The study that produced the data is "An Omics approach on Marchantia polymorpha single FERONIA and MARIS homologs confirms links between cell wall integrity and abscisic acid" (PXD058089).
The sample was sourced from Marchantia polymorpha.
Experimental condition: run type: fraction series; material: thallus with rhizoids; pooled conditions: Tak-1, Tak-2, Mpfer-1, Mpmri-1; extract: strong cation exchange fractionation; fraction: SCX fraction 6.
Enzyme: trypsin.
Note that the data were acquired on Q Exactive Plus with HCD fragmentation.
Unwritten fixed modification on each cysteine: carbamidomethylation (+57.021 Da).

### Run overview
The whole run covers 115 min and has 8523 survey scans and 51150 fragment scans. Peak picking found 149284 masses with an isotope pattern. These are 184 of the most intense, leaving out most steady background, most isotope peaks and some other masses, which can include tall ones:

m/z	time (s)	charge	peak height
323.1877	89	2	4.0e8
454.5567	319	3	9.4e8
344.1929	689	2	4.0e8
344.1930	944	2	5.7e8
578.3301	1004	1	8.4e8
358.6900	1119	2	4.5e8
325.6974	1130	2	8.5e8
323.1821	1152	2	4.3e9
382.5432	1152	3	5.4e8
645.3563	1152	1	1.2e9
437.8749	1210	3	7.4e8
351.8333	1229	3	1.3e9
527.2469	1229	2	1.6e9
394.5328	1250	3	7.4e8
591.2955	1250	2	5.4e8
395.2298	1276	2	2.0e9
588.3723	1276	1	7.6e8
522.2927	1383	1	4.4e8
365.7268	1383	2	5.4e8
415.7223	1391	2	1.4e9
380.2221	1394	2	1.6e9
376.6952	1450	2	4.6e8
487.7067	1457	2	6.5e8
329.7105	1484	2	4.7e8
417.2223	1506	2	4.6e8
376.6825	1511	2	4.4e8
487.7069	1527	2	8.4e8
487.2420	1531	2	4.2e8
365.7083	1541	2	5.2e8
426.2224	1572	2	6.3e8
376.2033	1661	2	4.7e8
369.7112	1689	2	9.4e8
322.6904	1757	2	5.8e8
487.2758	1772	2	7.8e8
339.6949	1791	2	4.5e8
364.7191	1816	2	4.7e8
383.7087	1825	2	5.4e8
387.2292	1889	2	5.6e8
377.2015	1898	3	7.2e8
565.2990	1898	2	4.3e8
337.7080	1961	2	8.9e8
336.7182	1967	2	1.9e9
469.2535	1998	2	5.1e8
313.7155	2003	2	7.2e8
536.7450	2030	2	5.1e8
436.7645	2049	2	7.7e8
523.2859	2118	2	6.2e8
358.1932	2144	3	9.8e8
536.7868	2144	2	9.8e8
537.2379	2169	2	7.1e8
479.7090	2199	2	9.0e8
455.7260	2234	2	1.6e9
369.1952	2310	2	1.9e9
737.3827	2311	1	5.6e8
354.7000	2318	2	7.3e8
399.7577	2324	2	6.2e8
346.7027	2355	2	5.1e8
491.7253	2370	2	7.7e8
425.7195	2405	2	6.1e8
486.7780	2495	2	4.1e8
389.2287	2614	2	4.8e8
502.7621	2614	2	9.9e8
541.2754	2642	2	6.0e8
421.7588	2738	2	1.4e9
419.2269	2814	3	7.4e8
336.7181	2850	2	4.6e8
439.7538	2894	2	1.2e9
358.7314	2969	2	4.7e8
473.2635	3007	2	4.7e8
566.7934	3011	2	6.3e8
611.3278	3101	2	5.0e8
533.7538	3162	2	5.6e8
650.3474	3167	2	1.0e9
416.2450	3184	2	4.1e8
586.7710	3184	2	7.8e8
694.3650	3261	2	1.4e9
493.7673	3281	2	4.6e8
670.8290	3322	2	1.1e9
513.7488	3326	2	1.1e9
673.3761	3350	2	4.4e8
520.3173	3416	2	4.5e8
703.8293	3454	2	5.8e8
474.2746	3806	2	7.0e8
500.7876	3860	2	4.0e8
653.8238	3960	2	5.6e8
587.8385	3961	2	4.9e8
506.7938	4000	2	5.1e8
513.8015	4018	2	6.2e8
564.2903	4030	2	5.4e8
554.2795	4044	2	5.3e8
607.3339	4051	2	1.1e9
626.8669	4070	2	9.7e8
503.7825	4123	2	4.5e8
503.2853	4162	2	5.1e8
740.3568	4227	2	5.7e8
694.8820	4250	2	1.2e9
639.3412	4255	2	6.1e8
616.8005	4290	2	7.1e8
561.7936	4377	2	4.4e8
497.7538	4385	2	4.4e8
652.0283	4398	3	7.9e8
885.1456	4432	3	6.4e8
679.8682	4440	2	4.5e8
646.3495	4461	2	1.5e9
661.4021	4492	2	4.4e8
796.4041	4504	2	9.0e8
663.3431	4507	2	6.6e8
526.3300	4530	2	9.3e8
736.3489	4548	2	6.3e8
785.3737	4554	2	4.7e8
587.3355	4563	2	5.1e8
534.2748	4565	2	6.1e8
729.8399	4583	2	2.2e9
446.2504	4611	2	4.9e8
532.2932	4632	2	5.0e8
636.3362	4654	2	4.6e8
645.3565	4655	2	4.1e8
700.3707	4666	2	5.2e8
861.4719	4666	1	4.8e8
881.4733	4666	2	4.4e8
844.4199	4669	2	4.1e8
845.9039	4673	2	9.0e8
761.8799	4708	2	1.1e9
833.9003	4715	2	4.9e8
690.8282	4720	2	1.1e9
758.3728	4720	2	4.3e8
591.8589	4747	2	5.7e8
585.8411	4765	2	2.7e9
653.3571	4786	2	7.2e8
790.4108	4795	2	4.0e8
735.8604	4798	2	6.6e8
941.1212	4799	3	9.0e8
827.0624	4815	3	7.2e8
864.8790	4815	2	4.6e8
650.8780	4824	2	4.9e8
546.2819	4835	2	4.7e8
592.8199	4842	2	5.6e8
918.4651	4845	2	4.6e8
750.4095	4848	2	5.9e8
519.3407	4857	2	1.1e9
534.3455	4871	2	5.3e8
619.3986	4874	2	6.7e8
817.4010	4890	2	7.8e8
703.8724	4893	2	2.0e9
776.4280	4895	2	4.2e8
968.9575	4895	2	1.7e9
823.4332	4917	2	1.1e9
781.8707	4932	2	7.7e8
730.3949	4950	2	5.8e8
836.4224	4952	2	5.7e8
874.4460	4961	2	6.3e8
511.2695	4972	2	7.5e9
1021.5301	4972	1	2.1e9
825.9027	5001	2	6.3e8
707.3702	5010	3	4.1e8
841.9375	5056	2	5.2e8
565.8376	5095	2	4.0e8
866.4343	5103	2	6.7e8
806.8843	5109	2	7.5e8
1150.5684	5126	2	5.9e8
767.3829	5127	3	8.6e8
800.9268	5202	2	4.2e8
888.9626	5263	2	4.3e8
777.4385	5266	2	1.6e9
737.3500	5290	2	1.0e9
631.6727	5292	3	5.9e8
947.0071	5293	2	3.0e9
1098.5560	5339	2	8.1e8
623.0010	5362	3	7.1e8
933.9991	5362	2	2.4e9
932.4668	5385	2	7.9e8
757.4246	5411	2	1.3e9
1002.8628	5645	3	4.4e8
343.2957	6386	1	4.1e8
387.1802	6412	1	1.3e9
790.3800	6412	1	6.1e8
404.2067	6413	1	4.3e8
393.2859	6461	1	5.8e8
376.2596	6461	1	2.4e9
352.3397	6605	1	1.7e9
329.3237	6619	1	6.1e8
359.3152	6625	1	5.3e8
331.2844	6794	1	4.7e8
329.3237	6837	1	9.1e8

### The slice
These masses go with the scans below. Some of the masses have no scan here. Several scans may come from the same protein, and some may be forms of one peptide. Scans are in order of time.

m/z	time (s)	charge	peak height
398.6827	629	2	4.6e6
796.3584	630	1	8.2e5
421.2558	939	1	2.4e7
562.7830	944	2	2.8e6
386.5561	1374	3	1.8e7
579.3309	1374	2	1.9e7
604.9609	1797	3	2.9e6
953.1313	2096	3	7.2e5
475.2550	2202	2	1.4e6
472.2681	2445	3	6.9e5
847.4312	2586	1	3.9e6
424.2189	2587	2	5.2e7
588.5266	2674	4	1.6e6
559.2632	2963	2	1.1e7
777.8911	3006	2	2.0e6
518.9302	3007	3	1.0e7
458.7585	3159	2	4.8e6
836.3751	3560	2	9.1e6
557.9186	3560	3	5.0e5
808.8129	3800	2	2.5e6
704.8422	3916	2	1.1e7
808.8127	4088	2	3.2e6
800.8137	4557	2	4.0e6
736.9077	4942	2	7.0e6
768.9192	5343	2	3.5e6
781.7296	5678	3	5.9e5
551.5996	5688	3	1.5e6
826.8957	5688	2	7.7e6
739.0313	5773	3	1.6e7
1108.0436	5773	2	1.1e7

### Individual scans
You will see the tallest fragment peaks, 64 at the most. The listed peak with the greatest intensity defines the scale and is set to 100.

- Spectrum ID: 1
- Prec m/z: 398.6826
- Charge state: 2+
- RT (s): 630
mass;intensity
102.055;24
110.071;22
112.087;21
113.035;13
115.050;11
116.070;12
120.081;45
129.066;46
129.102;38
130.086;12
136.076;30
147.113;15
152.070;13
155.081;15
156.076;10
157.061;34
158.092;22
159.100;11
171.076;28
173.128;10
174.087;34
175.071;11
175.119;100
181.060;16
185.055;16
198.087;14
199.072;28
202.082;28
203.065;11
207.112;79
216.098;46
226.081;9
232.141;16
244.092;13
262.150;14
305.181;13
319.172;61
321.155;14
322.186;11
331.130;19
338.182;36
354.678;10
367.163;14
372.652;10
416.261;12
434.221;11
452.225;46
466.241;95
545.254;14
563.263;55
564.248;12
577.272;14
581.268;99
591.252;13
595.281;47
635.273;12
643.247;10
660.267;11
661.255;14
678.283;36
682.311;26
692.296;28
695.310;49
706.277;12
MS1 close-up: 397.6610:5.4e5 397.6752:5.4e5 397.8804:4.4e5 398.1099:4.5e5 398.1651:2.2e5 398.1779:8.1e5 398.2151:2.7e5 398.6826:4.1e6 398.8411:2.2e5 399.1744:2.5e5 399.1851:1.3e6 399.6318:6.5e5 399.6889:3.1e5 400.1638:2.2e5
Candidate: NSEFGSR
Confidence in the match: 0.99
Also possible: n/a
Fragment matches: 175.119 = y1, 262.150 = y2, 319.172 = y3, 466.241 = y4, 595.281 = y5, 682.311 = y6, 202.082 = b2, 158.092 = y1-NH3, 577.272 = y5-H2O, 185.055 = b2-NH3, 174.087 = a2, 102.055 = E immonium, 112.087 = R-NH3 immonium, 120.081 = F immonium

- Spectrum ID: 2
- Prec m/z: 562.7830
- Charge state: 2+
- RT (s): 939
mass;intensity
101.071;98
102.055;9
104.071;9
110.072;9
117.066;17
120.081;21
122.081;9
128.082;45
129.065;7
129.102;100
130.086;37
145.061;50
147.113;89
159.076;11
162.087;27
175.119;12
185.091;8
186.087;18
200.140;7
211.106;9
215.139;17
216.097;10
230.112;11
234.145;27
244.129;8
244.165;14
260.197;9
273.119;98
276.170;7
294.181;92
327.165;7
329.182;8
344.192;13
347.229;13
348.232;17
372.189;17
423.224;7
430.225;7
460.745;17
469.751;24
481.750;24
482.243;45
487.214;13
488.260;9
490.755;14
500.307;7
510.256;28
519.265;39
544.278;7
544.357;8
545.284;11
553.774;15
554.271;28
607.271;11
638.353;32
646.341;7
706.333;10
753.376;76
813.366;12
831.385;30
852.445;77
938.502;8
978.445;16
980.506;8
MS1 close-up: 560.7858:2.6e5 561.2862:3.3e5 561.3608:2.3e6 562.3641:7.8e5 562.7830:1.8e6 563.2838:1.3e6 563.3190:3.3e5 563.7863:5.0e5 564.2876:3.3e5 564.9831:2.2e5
Candidate: SGQVDKSEFK
Confidence in the match: 0.99
Also possible: n/a
Fragment matches: 147.113 = y1, 294.181 = y2, 423.224 = y3, 510.256 = y4, 638.353 = y5, 753.376 = y6, 852.445 = y7, 980.506 = y8, 490.755 = y8^2, 519.265 = y9^2, 145.061 = b2, 273.119 = b3, 372.189 = b4, 487.214 = b5, 831.385 = b8, 978.445 = b9, 129.102 = y1-H2O, 130.086 = y1-NH3, 276.170 = y2-H2O, 481.750 = y8-H2O^2, 482.243 = y8-NH3^2, 813.366 = b8-H2O, 117.066 = a2, 344.192 = a4, 553.774 = parent-H2O^2, 554.271 = parent-NH3^2, 186.087 = int GQ, 244.129 = int DK, 101.071 = Q immonium, 102.055 = E immonium, 120.081 = F immonium

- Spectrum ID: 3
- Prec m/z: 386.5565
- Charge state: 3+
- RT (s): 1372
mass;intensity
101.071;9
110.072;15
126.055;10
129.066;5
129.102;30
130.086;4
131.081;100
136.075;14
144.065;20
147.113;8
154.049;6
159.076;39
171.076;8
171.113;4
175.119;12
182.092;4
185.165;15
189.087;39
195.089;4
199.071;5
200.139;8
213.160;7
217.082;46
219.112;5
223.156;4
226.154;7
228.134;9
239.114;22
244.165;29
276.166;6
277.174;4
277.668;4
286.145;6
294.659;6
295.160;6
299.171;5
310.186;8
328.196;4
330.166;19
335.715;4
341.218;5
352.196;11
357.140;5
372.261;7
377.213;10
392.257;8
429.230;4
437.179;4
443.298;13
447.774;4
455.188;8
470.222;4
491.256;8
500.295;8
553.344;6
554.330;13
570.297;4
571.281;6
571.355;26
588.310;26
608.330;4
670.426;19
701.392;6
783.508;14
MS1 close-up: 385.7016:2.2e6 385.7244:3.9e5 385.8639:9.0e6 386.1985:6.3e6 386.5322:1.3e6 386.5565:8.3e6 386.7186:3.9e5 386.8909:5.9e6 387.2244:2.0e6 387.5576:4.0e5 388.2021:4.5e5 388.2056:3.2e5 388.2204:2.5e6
Candidate: SASELVQAKPK
Confidence in the match: 0.99
Also possible: n/a
Fragment matches: 147.113 = y1, 244.165 = y2, 372.261 = y3, 443.298 = y4, 571.355 = y5, 670.426 = y6, 335.715 = y6^2, 783.508 = y7, 392.257 = y7^2, 500.295 = y9^2, 159.076 = b2, 129.102 = y1-H2O, 130.086 = y1-NH3, 226.154 = y2-H2O, 554.330 = y5-NH3, 277.668 = y5-NH3^2, 447.774 = y8-H2O^2, 357.140 = b4-H2O, 470.222 = b5-H2O, 131.081 = a2, 299.171 = int VQA, 328.196 = int QAK, 330.166 = int SEL, 341.218 = int LVQ, 101.071 = Q immonium

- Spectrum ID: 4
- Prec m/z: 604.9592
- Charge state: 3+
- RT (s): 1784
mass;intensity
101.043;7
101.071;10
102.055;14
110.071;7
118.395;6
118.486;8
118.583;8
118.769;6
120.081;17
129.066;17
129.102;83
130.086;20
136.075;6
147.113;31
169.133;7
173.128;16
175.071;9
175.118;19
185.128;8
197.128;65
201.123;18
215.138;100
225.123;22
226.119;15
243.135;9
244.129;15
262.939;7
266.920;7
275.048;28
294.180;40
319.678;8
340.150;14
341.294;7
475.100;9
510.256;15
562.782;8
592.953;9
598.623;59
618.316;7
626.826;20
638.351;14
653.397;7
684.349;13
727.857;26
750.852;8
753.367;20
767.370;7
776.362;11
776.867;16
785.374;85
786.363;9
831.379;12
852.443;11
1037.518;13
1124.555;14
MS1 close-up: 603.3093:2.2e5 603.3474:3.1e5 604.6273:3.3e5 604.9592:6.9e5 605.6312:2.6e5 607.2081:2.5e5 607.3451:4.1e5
Candidate: EIDSDKSGQVDKSEFK isolated at M+1
Confidence in the match: 0.99
Also possible: n/a
Fragment matches: 147.113 = y1, 294.180 = y2, 510.256 = y4, 638.351 = y5, 319.678 = y5^2, 753.367 = y6, 852.443 = y7, 1037.518 = y9, 1124.555 = y10, 562.782 = y10^2, 626.826 = y11^2, 684.349 = y12^2, 727.857 = y13^2, 785.374 = y14^2, 243.135 = b2, 129.102 = y1-H2O, 130.086 = y1-NH3, 618.316 = y11-NH3^2, 776.362 = y14-H2O^2, 776.867 = y14-NH3^2, 225.123 = b2-H2O, 340.150 = b3-H2O, 750.852 = b14-H2O^2, 102.055 = a1, 215.138 = a2, 598.623 = parent-H2O^3, 244.129 = int DK, 101.071 = Q immonium, 120.081 = F immonium

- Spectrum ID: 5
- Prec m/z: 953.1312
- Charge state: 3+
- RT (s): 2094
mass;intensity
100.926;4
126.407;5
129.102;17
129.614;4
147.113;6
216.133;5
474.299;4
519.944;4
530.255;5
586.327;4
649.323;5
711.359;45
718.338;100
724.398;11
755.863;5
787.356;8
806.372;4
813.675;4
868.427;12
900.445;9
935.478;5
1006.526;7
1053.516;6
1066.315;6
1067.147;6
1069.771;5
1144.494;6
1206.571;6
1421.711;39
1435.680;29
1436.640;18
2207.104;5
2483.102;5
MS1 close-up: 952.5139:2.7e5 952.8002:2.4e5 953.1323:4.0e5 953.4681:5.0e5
Candidate: GYRVWSSLGDQWSDLMGPAAGARTFK isolated at M+1
Confidence in the match: 0.60
Also possible: something unlisted 0.40
Fragment matches: 147.113 = y1, 1421.711 = y14, 711.359 = y14^2, 868.427 = y16^2, 1435.680 = b12, 718.338 = b12^2, 129.102 = y1-H2O

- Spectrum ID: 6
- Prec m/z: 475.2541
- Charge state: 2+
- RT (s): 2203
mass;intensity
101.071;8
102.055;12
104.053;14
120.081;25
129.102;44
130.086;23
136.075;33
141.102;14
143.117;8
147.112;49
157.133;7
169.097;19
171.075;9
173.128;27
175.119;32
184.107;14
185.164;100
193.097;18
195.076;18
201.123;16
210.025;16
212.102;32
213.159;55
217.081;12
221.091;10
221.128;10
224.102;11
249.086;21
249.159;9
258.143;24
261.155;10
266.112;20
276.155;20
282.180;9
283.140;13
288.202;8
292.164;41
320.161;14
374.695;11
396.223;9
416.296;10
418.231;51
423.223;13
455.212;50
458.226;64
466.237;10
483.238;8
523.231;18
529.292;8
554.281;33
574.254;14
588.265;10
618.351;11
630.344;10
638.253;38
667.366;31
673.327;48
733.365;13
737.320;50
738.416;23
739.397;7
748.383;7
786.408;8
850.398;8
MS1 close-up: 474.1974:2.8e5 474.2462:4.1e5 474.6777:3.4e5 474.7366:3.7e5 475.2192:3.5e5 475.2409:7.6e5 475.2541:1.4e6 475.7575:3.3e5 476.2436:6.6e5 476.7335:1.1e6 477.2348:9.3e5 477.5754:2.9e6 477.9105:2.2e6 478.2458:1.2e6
Candidate: GYVTPADVK
Confidence in the match: 0.90
Also possible: n/a
Fragment matches: 147.112 = y1, 529.292 = y5, 630.344 = y6, 221.091 = b2, 320.161 = b3, 129.102 = y1-H2O, 130.086 = y1-NH3, 193.097 = a2, 292.164 = a3, 136.075 = Y immonium

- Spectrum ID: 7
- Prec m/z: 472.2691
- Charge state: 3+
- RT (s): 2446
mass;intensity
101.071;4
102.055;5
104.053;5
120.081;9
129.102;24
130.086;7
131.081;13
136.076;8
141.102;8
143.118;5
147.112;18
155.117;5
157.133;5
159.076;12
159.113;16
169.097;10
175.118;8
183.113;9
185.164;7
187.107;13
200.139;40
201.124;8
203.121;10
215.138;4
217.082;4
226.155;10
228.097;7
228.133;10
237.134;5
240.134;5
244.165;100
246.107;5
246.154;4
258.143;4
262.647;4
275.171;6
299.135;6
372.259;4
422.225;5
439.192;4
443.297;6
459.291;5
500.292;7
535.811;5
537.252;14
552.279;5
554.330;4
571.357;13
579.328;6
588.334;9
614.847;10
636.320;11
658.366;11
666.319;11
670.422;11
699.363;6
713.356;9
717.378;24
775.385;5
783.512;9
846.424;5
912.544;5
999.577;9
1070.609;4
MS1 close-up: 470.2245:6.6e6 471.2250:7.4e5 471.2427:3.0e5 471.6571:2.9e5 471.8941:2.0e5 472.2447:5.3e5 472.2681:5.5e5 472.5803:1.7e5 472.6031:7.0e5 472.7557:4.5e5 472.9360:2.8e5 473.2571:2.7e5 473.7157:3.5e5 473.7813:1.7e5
Compared with scan 3, this peptide measures about 257.14 Da heavier. Recurring here: scan 3's y1, y2, y3, y4, y5, y6, y7 and y9^2.
Candidate: VSASASELVQAKPK
Confidence in the match: 0.99
Also possible: n/a
Fragment matches: 147.112 = y1, 244.165 = y2, 372.259 = y3, 443.297 = y4, 571.357 = y5, 670.422 = y6, 783.512 = y7, 912.544 = y8, 999.577 = y9, 500.292 = y9^2, 1070.609 = y10, 535.811 = y10^2, 579.328 = y11^2, 614.847 = y12^2, 658.366 = y13^2, 187.107 = b2, 258.143 = b3, 129.102 = y1-H2O, 130.086 = y1-NH3, 226.155 = y2-H2O, 554.330 = y5-NH3, 169.097 = b2-H2O, 240.134 = b3-H2O, 159.113 = a2, 131.081 = int SA-CO, 159.076 = int SA, 200.139 = int AK, 217.082 = int SE, 228.097 = int SAS-H2O, 228.133 = int VQ, 246.107 = int SAS, 101.071 = Q immonium, 102.055 = E immonium

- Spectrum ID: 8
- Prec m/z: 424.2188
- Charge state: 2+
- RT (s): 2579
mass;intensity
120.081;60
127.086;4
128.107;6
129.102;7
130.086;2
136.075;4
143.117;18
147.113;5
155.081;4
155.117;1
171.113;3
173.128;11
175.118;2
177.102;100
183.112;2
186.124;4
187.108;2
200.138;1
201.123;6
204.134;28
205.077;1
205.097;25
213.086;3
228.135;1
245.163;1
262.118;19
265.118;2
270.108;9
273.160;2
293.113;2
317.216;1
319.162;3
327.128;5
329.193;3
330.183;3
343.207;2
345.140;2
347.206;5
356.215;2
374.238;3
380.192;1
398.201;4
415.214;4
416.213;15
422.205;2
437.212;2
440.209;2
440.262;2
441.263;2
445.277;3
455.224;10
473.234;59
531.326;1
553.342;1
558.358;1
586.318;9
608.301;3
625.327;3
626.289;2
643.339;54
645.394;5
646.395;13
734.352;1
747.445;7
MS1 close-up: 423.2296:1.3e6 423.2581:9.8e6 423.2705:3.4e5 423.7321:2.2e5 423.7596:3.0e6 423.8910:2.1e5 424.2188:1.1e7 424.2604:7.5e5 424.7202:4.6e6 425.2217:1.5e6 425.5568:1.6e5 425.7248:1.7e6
Candidate: GFGIGPDGK
Confidence in the match: 0.99
Also possible: n/a
Fragment matches: 147.113 = y1, 204.134 = y2, 319.162 = y3, 416.213 = y4, 473.234 = y5, 586.318 = y6, 643.339 = y7, 205.097 = b2, 262.118 = b3, 129.102 = y1-H2O, 130.086 = y1-NH3, 186.124 = y2-H2O, 187.108 = y2-NH3, 398.201 = y4-H2O, 455.224 = y5-H2O, 625.327 = y7-H2O, 626.289 = b7-H2O, 177.102 = a2, 415.214 = parent-H2O^2, 127.086 = int GP-CO, 143.117 = int GI-CO, 155.081 = int GP, 171.113 = int GI, 213.086 = int PD, 228.135 = int GIG, 270.108 = int GPD, 327.128 = int GPDG, 120.081 = F immonium

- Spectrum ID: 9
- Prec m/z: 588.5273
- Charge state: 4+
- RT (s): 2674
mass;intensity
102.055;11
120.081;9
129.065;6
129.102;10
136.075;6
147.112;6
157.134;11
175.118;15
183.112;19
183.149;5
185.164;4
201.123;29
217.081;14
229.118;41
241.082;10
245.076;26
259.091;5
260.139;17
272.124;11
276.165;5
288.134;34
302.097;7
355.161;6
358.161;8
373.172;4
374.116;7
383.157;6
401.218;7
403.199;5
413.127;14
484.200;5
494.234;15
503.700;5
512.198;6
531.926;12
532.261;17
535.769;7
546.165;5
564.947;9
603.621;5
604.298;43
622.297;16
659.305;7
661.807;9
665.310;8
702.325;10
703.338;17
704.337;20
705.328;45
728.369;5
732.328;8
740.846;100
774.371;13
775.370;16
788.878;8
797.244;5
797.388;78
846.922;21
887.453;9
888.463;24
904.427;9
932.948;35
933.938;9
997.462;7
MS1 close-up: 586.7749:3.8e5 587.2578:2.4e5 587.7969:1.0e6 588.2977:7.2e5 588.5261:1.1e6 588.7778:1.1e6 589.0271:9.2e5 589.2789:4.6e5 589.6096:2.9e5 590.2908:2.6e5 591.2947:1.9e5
Candidate: LDEEGDVLASDHADRPQAQER
Confidence in the match: 0.99
Also possible: n/a
Fragment matches: 175.118 = y1, 728.369 = y6, 535.769 = y9^2, 604.298 = y10^2, 403.199 = y10^3, 661.807 = y11^2, 705.328 = y12^2, 740.846 = y13^2, 494.234 = y13^3, 797.388 = y14^2, 531.926 = y14^3, 846.922 = y15^2, 564.947 = y15^3, 904.427 = y16^2, 932.948 = y17^2, 622.297 = y17^3, 997.462 = y18^2, 665.310 = y18^3, 229.118 = b2, 358.161 = b3, 732.328 = y13-NH3^2, 788.878 = y14-NH3^2, 201.123 = a2, 217.081 = int DE-CO, 241.082 = int EE-H2O, 245.076 = int DE, 259.091 = int EE, 272.124 = int GDV, 302.097 = int EGD, 374.116 = int DEE, 102.055 = E immonium, 532.261 = y14^3+i

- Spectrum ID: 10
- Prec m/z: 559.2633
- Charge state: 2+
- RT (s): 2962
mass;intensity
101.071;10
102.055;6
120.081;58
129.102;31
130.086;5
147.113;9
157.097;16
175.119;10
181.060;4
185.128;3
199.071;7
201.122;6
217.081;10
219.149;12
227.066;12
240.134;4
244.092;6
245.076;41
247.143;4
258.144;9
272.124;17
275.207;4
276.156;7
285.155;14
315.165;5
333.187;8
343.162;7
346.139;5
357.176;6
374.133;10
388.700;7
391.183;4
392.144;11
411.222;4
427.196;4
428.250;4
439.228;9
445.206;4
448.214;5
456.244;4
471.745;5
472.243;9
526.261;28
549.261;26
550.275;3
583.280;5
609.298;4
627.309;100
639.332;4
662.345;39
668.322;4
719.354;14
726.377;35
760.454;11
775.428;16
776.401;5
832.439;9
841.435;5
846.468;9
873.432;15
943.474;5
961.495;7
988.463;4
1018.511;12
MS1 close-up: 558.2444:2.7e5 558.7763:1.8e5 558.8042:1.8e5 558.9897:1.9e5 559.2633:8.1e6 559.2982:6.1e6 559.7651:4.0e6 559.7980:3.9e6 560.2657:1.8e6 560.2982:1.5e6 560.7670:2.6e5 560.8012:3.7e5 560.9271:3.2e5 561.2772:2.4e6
Candidate: EDFVTSTYR
Confidence in the match: 0.99
Also possible: n/a
Fragment matches: 175.119 = y1, 439.228 = y3, 526.261 = y4, 627.309 = y5, 726.377 = y6, 988.463 = y8, 245.076 = b2, 392.144 = b3, 609.298 = y5-H2O, 227.066 = b2-H2O, 374.133 = b3-H2O, 102.055 = a1, 217.081 = a2, 201.122 = int VT, 219.149 = int FV-CO, 247.143 = int FV, 120.081 = F immonium
Apparently also in the isolation window: VGDALLTDSAR [z=2] - 157.097 = b2, 272.124 = b3, 333.187 = y3, 343.162 = b4, 448.214 = y4, 456.244 = b5, 549.261 = y5, 662.345 = y6, 775.428 = y7, 846.468 = y8, 943.474 = b10, 961.495 = y9, 1018.511 = y10

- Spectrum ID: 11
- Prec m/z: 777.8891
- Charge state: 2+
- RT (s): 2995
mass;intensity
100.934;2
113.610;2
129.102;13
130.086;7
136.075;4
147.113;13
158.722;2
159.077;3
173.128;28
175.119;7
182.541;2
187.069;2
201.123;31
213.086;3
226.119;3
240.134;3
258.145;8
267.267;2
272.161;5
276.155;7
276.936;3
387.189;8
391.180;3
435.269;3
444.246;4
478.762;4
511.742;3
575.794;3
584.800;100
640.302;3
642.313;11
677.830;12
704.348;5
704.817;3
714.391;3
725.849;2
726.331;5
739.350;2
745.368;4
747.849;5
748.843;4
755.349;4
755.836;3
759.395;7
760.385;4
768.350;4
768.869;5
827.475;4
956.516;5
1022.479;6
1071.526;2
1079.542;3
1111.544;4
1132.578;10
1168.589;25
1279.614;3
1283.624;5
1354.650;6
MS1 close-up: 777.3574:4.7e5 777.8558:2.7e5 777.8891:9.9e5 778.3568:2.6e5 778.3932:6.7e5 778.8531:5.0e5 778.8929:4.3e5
Candidate: SLADPDELRNPAEK
Confidence in the match: 0.99
Also possible: n/a
Fragment matches: 147.113 = y1, 276.155 = y2, 444.246 = y4, 714.391 = y6, 827.475 = y7, 956.516 = y8, 478.762 = y8^2, 1071.526 = y9, 1168.589 = y10, 584.800 = y10^2, 1283.624 = y11, 642.313 = y11^2, 1354.650 = y12, 677.830 = y12^2, 201.123 = b2, 272.161 = b3, 387.189 = b4, 1111.544 = b10, 1279.614 = b12, 129.102 = y1-H2O, 130.086 = y1-NH3, 258.145 = y2-H2O, 575.794 = y10-H2O^2, 725.849 = y13-NH3^2, 173.128 = a2, 213.086 = int DP

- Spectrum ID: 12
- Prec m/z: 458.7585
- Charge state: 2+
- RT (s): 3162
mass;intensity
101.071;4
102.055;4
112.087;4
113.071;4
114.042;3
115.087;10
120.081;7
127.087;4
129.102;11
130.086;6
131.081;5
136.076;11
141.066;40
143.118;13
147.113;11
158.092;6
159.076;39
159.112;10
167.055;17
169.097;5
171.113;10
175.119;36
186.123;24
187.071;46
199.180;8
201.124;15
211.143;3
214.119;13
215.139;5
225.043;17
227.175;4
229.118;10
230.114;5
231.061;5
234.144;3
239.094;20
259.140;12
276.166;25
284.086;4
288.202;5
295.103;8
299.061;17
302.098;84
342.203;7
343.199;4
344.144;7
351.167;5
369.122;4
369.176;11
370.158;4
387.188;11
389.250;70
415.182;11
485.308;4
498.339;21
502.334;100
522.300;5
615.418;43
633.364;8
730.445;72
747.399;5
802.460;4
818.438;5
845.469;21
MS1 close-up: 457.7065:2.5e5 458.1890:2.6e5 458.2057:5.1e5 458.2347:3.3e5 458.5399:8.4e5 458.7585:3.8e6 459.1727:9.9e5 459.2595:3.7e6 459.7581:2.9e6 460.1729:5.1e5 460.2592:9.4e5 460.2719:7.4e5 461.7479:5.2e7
Candidate: ADDLLITR
Confidence in the match: 0.99
Also possible: n/a
Fragment matches: 175.119 = y1, 276.166 = y2, 389.250 = y3, 502.334 = y4, 615.418 = y5, 730.445 = y6, 845.469 = y7, 187.071 = b2, 302.098 = b3, 415.182 = b4, 158.092 = y1-NH3, 259.140 = y2-NH3, 485.308 = y4-NH3, 284.086 = b3-H2O, 159.076 = a2, 387.188 = a4, 199.180 = int LL-CO, 201.124 = int DL-CO, 215.139 = int IT, 227.175 = int LL, 229.118 = int DL, 231.061 = int DD, 342.203 = int DLL, 344.144 = int DDL, 112.087 = R-NH3 immonium

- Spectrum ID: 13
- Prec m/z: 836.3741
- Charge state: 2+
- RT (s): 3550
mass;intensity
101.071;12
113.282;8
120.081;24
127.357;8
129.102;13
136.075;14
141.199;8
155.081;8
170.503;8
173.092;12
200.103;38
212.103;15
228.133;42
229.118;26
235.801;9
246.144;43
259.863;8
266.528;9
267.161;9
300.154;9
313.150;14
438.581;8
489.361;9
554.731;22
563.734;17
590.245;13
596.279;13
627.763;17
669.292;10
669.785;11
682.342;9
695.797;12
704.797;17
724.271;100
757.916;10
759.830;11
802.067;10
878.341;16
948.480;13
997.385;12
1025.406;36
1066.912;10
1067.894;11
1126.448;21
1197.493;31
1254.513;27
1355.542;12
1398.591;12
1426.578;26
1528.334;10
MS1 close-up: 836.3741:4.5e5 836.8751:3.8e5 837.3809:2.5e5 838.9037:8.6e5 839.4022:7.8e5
Candidate: YRCEDPGFTAGTAQV
Confidence in the match: 0.99
Also possible: n/a
Fragment matches: 246.144 = y2, 948.480 = y10, 724.271 = b5, 878.341 = b7, 1025.406 = b8, 1126.448 = b9, 563.734 = b9^2, 1197.493 = b10, 1254.513 = b11, 627.763 = b11^2, 1355.542 = b12, 1426.578 = b13, 228.133 = y2-H2O, 229.118 = y2-NH3, 300.154 = y3-NH3, 554.731 = b9-H2O^2, 590.245 = b10-H2O^2, 669.292 = b12-H2O^2, 669.785 = b12-NH3^2, 704.797 = b13-H2O^2, 155.081 = int PG, 173.092 = int TA, 200.103 = int AQ, 101.071 = Q immonium, 120.081 = F immonium, 136.075 = Y immonium

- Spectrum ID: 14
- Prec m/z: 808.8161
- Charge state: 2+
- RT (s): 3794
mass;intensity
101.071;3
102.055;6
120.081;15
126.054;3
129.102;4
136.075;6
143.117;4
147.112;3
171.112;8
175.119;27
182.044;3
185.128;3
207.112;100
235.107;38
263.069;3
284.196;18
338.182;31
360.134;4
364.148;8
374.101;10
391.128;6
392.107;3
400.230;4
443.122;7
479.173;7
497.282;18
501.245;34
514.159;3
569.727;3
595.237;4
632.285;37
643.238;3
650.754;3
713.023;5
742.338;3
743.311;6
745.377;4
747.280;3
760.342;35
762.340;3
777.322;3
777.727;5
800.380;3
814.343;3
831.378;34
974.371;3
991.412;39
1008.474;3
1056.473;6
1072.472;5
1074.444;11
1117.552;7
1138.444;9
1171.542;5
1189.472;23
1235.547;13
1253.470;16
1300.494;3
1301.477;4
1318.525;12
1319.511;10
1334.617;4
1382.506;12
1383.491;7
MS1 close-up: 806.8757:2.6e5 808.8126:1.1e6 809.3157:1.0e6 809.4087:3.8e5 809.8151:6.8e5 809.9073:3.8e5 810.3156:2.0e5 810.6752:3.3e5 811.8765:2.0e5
Candidate: SFEDM[Oxidation]CAQMYYR
Confidence in the match: 0.99
Also possible: n/a
Fragment matches: 175.119 = y1, 338.182 = y2, 501.245 = y3, 632.285 = y4, 760.342 = y5, 831.378 = y6, 991.412 = y7, 1138.444 = y8, 569.727 = y8^2, 1253.470 = y9, 1382.506 = y10, 235.107 = b2, 364.148 = b3, 479.173 = b4, 743.311 = y5-NH3, 1074.444 = y8-CH4SO, 1189.472 = y9-CH4SO, 207.112 = a2, 263.069 = int DM[Oxidation], 360.134 = int CAQ, 101.071 = Q immonium, 102.055 = E immonium, 120.081 = F immonium, 136.075 = Y immonium
Apparently also in the isolation window: VALVYGQM[Oxidation]NEPPGAR [z=2] - 171.112 = b2, 284.196 = b3, 400.230 = y4, 497.282 = y5, 1235.547 = y11, 1334.617 = y12

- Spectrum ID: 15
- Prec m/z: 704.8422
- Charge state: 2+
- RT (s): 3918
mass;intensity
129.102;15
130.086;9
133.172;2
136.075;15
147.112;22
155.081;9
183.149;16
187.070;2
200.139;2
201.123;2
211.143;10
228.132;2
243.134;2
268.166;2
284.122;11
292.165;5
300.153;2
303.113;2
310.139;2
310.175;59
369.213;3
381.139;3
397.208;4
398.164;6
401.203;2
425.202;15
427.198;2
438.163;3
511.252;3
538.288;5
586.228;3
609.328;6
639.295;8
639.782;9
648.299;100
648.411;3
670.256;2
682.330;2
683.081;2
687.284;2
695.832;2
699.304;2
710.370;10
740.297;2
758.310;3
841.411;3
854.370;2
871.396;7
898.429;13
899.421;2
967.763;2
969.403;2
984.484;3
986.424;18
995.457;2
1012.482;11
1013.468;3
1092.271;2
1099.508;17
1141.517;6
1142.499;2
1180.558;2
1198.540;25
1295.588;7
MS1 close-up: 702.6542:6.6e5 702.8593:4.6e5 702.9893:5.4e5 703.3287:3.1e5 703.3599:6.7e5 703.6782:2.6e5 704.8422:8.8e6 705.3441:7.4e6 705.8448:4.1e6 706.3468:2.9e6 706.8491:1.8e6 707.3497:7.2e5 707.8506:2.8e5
Candidate: LPGENGMTAIDYK
Confidence in the match: 0.99
Also possible: n/a
Fragment matches: 147.112 = y1, 310.175 = y2, 425.202 = y3, 538.288 = y4, 609.328 = y5, 710.370 = y6, 841.411 = y7, 898.429 = y8, 1012.482 = y9, 1141.517 = y10, 1198.540 = y11, 1295.588 = y12, 648.299 = y12^2, 211.143 = b2, 268.166 = b3, 397.208 = b4, 511.252 = b5, 699.304 = b7, 871.396 = b9, 984.484 = b10, 1099.508 = b11, 129.102 = y1-H2O, 130.086 = y1-NH3, 292.165 = y2-H2O, 995.457 = y9-NH3, 639.295 = y12-H2O^2, 639.782 = y12-NH3^2, 854.370 = b9-NH3, 183.149 = a2, 369.213 = a4, 695.832 = parent-H2O^2, 155.081 = int PG, 187.070 = int GE, 284.122 = int PGE, 300.153 = int AID, 303.113 = int NGM, 398.164 = int PGEN, 401.203 = int TAID, 586.228 = int PGENGM, 136.075 = Y immonium

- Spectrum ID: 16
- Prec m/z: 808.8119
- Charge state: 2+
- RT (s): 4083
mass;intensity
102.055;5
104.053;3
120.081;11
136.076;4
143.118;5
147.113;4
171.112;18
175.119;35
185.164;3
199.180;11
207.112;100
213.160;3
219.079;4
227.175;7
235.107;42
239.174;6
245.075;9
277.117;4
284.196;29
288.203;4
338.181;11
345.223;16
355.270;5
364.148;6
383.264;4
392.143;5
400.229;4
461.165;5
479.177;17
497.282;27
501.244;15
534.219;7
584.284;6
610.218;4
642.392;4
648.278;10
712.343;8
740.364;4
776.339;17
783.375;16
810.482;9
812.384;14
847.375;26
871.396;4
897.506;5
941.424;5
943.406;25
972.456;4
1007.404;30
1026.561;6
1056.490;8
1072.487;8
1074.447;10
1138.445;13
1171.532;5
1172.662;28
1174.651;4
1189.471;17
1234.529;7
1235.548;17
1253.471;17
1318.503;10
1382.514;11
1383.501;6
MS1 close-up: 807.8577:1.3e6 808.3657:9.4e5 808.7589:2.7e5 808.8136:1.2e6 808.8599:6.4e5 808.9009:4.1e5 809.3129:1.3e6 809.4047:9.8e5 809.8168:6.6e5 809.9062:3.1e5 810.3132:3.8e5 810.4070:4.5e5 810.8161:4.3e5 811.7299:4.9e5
Same precursor as scan 14, but 5 min later. A modification may sit on another residue here, which would move the fragments between the two sites. The peaks in common include that scan's b3, b4, y1, y2, y3, y8, y9 and y10.
Candidate: SFEDMCAQM[Oxidation]YYR
Confidence in the match: 0.99
Also possible: n/a
Fragment matches: 175.119 = y1, 338.181 = y2, 501.244 = y3, 648.278 = y4, 776.339 = y5, 847.375 = y6, 1007.404 = y7, 1138.445 = y8, 1253.471 = y9, 1382.514 = y10, 235.107 = b2, 364.148 = b3, 479.177 = b4, 610.218 = b5, 584.284 = y4-CH4SO, 712.343 = y5-CH4SO, 783.375 = y6-CH4SO, 943.406 = y7-CH4SO, 1074.447 = y8-CH4SO, 1189.471 = y9-CH4SO, 461.165 = b4-H2O, 207.112 = a2, 245.075 = int ED, 277.117 = int FE, 392.143 = int FED, 102.055 = E immonium, 104.053 = M immonium, 120.081 = F immonium, 136.076 = Y immonium
Apparently also in the isolation window: VALVYGQM[Oxidation]NEPPGAR [z=2] - 171.112 = b2, 284.196 = b3, 383.264 = b4, 400.229 = y4, 497.282 = y5, 740.364 = y7, 1072.487 = y10, 1235.548 = y11

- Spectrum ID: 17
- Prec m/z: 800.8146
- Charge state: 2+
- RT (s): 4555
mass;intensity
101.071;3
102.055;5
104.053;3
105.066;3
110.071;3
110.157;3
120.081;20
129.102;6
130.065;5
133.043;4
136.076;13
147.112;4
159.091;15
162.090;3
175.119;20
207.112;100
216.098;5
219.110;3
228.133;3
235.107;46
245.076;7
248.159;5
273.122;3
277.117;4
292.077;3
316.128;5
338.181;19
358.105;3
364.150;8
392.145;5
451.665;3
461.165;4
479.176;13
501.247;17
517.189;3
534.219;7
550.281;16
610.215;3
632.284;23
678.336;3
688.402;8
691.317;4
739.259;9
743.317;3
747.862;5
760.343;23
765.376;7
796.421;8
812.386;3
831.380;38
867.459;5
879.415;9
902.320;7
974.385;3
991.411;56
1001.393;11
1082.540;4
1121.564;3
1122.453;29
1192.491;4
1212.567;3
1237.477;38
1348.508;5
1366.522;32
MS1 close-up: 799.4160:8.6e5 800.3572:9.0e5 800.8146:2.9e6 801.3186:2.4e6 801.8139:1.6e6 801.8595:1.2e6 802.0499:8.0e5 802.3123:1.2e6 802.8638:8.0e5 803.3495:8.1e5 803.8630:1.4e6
Compared with scan 16, the neutral mass is about 15.99 Da lighter. Recurring here: scan 16's b2, b3, b4, b5, y1, y2 and y3. Shifted by that mass: scan 16's y4 to 632.284, y5 to 760.343, y6 to 831.380, y7 to 991.411, y8 to 1122.453.
Candidate: SFEDMCAQMYYR
Confidence in the match: 0.99
Also possible: n/a
Fragment matches: 175.119 = y1, 338.181 = y2, 501.247 = y3, 632.284 = y4, 760.343 = y5, 831.380 = y6, 991.411 = y7, 1122.453 = y8, 1237.477 = y9, 1366.522 = y10, 235.107 = b2, 364.150 = b3, 479.176 = b4, 610.215 = b5, 743.317 = y5-NH3, 974.385 = y7-NH3, 1348.508 = y10-H2O, 461.165 = b4-H2O, 207.112 = a2, 245.076 = int ED, 277.117 = int FE, 292.077 = int MC, 392.145 = int FED, 101.071 = Q immonium, 102.055 = E immonium, 104.053 = M immonium, 120.081 = F immonium, 133.043 = C(cam) immonium, 136.076 = Y immonium

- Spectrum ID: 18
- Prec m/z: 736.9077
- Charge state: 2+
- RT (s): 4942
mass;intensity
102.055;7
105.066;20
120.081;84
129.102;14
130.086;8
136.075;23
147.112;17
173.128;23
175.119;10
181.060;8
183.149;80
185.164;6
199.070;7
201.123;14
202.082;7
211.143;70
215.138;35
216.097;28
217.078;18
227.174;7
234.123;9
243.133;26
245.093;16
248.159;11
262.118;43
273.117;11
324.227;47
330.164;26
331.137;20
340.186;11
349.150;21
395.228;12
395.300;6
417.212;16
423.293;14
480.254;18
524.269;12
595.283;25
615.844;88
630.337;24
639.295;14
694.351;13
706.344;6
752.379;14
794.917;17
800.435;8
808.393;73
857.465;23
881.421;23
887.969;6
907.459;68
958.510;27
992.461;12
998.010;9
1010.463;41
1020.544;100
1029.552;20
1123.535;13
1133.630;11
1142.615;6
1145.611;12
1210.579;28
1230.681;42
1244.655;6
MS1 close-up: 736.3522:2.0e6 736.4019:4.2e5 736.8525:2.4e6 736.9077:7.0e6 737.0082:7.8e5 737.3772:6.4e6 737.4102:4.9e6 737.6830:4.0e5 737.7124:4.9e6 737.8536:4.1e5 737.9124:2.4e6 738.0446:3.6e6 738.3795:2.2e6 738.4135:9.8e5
Candidate: LEPILVNVDAAYR
Confidence in the match: 0.99
Also possible: n/a
Fragment matches: 175.119 = y1, 480.254 = y4, 595.283 = y5, 694.351 = y6, 808.393 = y7, 907.459 = y8, 1020.544 = y9, 1133.630 = y10, 1230.681 = y11, 615.844 = y11^2, 243.133 = b2, 340.186 = b3, 215.138 = a2, 324.227 = int PIL, 423.293 = int PILV, 102.055 = E immonium, 136.075 = Y immonium
Apparently also in the isolation window: SELLATGGIPMGIGR [z=2] - 330.164 = b3, 630.337 = y6, 857.465 = y9, 958.510 = y10, 1029.552 = y11

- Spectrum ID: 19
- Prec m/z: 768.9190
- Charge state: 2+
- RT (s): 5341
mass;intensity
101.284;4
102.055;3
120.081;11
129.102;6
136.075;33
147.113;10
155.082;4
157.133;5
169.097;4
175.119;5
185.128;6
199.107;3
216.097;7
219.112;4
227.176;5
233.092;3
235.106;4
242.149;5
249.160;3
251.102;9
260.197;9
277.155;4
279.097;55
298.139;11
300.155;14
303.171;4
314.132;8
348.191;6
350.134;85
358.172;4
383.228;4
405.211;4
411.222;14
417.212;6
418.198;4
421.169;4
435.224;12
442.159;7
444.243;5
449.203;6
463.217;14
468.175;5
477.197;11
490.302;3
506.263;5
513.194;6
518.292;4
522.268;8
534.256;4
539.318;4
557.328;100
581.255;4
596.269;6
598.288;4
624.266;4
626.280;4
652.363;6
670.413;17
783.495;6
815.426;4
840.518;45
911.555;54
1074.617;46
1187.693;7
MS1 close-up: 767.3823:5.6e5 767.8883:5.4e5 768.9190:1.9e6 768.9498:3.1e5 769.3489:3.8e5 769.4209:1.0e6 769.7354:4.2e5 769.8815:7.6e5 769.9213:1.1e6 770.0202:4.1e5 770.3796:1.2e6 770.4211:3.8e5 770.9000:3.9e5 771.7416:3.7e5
Candidate: YDALYAGLIPAELK
Confidence in the match: 0.99
Also possible: n/a
Fragment matches: 147.113 = y1, 260.197 = y2, 557.328 = y5, 670.413 = y6, 783.495 = y7, 840.518 = y8, 911.555 = y9, 1074.617 = y10, 1187.693 = y11, 279.097 = b2, 350.134 = b3, 463.217 = b4, 626.280 = b5, 129.102 = y1-H2O, 539.318 = y5-H2O, 251.102 = a2, 435.224 = a4, 598.288 = a5, 157.133 = int AL-CO, 169.097 = int PA, 185.128 = int AL, 227.176 = int LI, 235.106 = int YA, 242.149 = int AGL, 249.160 = int LY-CO, 277.155 = int LY, 298.139 = int PAE, 300.155 = int DAL, 348.191 = int ALY, 405.211 = int LYAG, 411.222 = int IPAE, 102.055 = E immonium, 136.075 = Y immonium

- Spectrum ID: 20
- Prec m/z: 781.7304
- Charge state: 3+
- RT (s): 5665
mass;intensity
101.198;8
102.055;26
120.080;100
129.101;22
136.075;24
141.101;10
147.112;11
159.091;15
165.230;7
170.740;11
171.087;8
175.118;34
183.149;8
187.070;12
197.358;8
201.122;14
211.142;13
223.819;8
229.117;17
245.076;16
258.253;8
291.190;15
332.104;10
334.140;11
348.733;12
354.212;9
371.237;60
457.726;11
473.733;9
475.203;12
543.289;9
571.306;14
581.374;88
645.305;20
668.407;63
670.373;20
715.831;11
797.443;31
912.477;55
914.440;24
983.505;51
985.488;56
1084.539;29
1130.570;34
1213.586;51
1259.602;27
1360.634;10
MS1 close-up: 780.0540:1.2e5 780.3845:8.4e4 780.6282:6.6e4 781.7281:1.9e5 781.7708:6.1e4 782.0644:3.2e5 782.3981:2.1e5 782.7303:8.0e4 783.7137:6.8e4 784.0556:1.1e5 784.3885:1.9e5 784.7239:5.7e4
Candidate: KIDDVVEDAVEFADESPLPVR
Confidence in the match: 0.99
Also possible: n/a
Fragment matches: 175.118 = y1, 371.237 = y3, 581.374 = y5, 291.190 = y5^2, 668.407 = y6, 797.443 = y7, 912.477 = y8, 983.505 = y9, 1130.570 = y10, 1259.602 = y11, 571.306 = b5, 670.373 = b6, 914.440 = b8, 457.726 = b8^2, 985.488 = b9, 1084.539 = b10, 1213.586 = b11, 1360.634 = b12, 354.212 = y3-NH3, 183.149 = int PL-CO, 187.070 = int DA, 201.122 = int ID-CO, 211.142 = int PL, 229.117 = int ID, 245.076 = int ED, 334.140 = int FAD, 102.055 = E immonium, 120.080 = F immonium

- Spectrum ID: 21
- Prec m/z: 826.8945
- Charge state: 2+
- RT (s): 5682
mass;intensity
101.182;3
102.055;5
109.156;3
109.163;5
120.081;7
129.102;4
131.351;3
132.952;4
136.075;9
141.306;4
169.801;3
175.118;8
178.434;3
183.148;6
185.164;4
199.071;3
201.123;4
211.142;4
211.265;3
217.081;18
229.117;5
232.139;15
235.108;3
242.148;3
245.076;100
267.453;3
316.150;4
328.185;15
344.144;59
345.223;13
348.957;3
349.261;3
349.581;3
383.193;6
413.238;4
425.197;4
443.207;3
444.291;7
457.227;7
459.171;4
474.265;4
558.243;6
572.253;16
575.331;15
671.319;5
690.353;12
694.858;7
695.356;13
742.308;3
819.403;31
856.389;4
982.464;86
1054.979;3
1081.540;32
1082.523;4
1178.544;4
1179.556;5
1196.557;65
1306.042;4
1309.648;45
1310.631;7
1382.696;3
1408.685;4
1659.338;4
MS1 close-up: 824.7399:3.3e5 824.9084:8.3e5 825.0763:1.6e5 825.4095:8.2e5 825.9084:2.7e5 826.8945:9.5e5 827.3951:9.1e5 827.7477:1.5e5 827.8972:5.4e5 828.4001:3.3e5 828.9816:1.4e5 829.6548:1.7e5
Candidate: DEVLDVYEDMVLGR
Confidence in the match: 0.99
Also possible: n/a
Fragment matches: 175.118 = y1, 232.139 = y2, 345.223 = y3, 444.291 = y4, 575.331 = y5, 690.353 = y6, 819.403 = y7, 982.464 = y8, 1081.540 = y9, 1196.557 = y10, 1309.648 = y11, 245.076 = b2, 344.144 = b3, 457.227 = b4, 572.253 = b5, 671.319 = b6, 1178.544 = y10-H2O, 217.081 = a2, 316.150 = a3, 201.123 = int EV-CO, 229.117 = int EV, 328.185 = int VLD, 102.055 = E immonium, 136.075 = Y immonium, 1179.556 = y10-H2O+i

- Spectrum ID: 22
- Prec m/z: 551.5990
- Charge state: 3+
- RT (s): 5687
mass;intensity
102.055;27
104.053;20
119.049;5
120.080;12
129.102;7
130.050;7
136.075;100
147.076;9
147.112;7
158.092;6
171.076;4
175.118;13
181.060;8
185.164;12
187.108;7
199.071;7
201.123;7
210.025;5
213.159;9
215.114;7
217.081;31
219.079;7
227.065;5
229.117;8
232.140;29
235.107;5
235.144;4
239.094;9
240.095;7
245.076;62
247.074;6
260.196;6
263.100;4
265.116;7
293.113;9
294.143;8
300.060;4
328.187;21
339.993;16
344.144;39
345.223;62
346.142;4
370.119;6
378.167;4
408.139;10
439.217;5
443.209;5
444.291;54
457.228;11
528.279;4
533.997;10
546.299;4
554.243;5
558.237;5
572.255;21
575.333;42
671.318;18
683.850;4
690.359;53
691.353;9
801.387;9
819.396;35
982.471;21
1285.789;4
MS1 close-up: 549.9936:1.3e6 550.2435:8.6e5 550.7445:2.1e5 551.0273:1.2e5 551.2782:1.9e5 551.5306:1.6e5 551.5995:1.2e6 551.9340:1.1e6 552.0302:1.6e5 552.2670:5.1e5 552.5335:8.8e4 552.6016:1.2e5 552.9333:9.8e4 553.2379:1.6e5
The same neutral mass as scan 21, in a different charge state and at about the same time. Recurring here: that scan's y1, y2, y3, y4, y5, y6, y7 and y8.
Candidate: DEVLDVYEDMVLGR
Confidence in the match: 0.99
Also possible: n/a
Fragment matches: 175.118 = y1, 232.140 = y2, 345.223 = y3, 444.291 = y4, 575.333 = y5, 690.359 = y6, 819.396 = y7, 982.471 = y8, 245.076 = b2, 344.144 = b3, 457.228 = b4, 572.255 = b5, 671.318 = b6, 158.092 = y1-NH3, 215.114 = y2-NH3, 801.387 = y7-H2O, 227.065 = b2-H2O, 439.217 = b4-H2O, 554.243 = b5-H2O, 217.081 = a2, 185.164 = int VL-CO, 201.123 = int EV-CO, 213.159 = int VL, 219.079 = int DM-CO, 229.117 = int EV, 247.074 = int DM, 265.116 = int YE-CO, 293.113 = int YE, 328.187 = int VLD, 346.142 = int DMV, 378.167 = int DVY, 408.139 = int YED, 102.055 = E immonium, 104.053 = M immonium, 136.075 = Y immonium

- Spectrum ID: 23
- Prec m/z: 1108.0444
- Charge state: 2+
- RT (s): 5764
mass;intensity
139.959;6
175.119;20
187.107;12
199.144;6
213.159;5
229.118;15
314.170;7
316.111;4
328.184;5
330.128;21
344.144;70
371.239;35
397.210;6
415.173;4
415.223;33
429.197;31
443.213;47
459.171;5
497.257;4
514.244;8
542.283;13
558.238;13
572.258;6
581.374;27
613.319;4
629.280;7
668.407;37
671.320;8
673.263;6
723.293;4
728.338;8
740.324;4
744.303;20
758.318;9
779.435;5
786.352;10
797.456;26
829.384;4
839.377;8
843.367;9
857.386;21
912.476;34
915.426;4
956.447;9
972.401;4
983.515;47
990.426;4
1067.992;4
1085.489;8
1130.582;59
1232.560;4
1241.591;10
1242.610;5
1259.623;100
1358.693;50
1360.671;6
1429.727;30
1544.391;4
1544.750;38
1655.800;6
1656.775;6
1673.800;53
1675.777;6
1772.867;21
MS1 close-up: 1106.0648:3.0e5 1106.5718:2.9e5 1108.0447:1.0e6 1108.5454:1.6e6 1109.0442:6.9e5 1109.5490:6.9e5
Against scan 20, the neutral mass is about 128.10 Da lighter. Recurring here: that scan's y3, y5, y6, y7, y8, y9, y10 and y11. Moved by the same mass: that scan's b5 to 443.213 (b4 here), b6 to 542.283 (b5 here), b8 to 786.352 (b7 here), b9 to 857.386 (b8 here), b10 to 956.447 (b9 here).
Candidate: IDDVVEDAVEFADESPLPVR
Confidence in the match: 0.99
Also possible: n/a
Fragment matches: 175.119 = y1, 371.239 = y3, 581.374 = y5, 668.407 = y6, 797.456 = y7, 912.476 = y8, 983.515 = y9, 1130.582 = y10, 1259.623 = y11, 1358.693 = y12, 1429.727 = y13, 1544.750 = y14, 1673.800 = y15, 1772.867 = y16, 229.118 = b2, 344.144 = b3, 443.213 = b4, 542.283 = b5, 671.320 = b6, 786.352 = b7, 857.386 = b8, 956.447 = b9, 1085.489 = b10, 1232.560 = b11, 779.435 = y7-H2O, 1655.800 = y15-H2O, 1656.775 = y15-NH3, 839.377 = b8-H2O, 199.144 = int VV, 314.170 = int DVV, 316.111 = int EDA, 328.184 = int VVE, 330.128 = int DDV, 429.197 = int DDVV

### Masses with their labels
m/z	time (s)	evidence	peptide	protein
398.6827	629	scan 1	NSEFGSR	Acid phosphatase (A0A2R6X994)
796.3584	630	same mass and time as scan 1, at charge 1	NSEFGSR	Acid phosphatase (A0A2R6X994)
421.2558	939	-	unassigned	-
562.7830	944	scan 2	SGQVDKSEFK	EF-hand domain-containing protein (A0A176WMY0)
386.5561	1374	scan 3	SASELVQAKPK	Pyruvate dehydrogenase E1 component subunit alpha (A0A176VU04)
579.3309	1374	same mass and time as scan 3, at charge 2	SASELVQAKPK	Pyruvate dehydrogenase E1 component subunit alpha (A0A176VU04)
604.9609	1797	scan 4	EIDSDKSGQVDKSEFK isolated at M+1	EF-hand domain-containing protein (A0A176WMY0)
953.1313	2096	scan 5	GYRVWSSLGDQWSDLMGPAAGARTFK isolated at M+1 (uncertain)	Acid phosphatase (A0A2R6X994), if the peptide is right
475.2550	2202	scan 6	GYVTPADVK	EF-hand domain-containing protein (A0A176WMY0)
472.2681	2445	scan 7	VSASASELVQAKPK	Pyruvate dehydrogenase E1 component subunit alpha (A0A176VU04)
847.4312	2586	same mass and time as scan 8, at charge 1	GFGIGPDGK	Pyruvate dehydrogenase E1 component subunit alpha (A0A176VU04)
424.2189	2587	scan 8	GFGIGPDGK	Pyruvate dehydrogenase E1 component subunit alpha (A0A176VU04)
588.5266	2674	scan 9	LDEEGDVLASDHADRPQAQER	L-arabinokinase (A0A176VHR8)
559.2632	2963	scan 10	EDFVTSTYR	Pyruvate dehydrogenase E1 component subunit alpha (A0A176VU04)
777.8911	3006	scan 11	SLADPDELRNPAEK	Pyruvate dehydrogenase E1 component subunit alpha (A0A176VU04)
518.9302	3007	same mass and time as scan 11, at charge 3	SLADPDELRNPAEK	Pyruvate dehydrogenase E1 component subunit alpha (A0A176VU04)
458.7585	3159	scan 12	ADDLLITR	Pyruvate dehydrogenase E1 component subunit alpha (A0A176VU04)
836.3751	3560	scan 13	YRCEDPGFTAGTAQV	Pyruvate dehydrogenase E1 component subunit alpha (A0A176VU04)
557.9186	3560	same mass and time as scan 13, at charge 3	YRCEDPGFTAGTAQV	Pyruvate dehydrogenase E1 component subunit alpha (A0A176VU04)
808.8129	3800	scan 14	SFEDM[Oxidation]CAQMYYR	Pyruvate dehydrogenase E1 component subunit alpha (A0A176VU04)
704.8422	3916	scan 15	LPGENGMTAIDYK	Acid phosphatase (A0A2R6X994)
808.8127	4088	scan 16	SFEDMCAQM[Oxidation]YYR	Pyruvate dehydrogenase E1 component subunit alpha (A0A176VU04)
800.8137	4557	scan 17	SFEDMCAQMYYR	Pyruvate dehydrogenase E1 component subunit alpha (A0A176VU04)
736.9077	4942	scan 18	LEPILVNVDAAYR	EF-hand domain-containing protein (A0A176WMY0)
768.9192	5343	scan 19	YDALYAGLIPAELK	L-arabinokinase (A0A176VHR8)
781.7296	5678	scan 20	KIDDVVEDAVEFADESPLPVR	Pyruvate dehydrogenase E1 component subunit alpha (A0A176VU04)
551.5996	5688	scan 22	DEVLDVYEDMVLGR	Pyruvate dehydrogenase E1 component subunit alpha (A0A176VU04)
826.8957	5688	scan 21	DEVLDVYEDMVLGR	Pyruvate dehydrogenase E1 component subunit alpha (A0A176VU04)
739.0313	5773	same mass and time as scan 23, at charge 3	IDDVVEDAVEFADESPLPVR	Pyruvate dehydrogenase E1 component subunit alpha (A0A176VU04)
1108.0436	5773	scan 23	IDDVVEDAVEFADESPLPVR	Pyruvate dehydrogenase E1 component subunit alpha (A0A176VU04)

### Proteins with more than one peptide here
- Scans 1 and 15: 2 peptides of Acid phosphatase (MARPO_0028s0005, A0A2R6X994). These scans cover residues 30-36 and 253-265 of its 310 residues. Scan 5 may belong here too.
- Scans 2, 4, 6 and 18: 4 peptides of EF-hand domain-containing protein (AXG93_2953s1030, A0A176WMY0). These scans cover residues 39-47, 298-313 and 329-341 of its 341 residues.
- Scans 3, 7, 8, 10, 11, 12, 13, 14, 16, 17, 20, 21, 22 and 23: 11 peptides of Pyruvate dehydrogenase E1 component subunit alpha (AXG93_1052s1020, A0A176VU04). These scans cover residues 64-77, 80-113, 140-148, 333-346, 379-399 and 412-435 of its 435 residues.
- Scans 9 and 19: 2 peptides of L-arabinokinase (AXG93_1130s1240, A0A176VHR8). These scans cover residues 581-601 and 950-963 of its 1143 residues.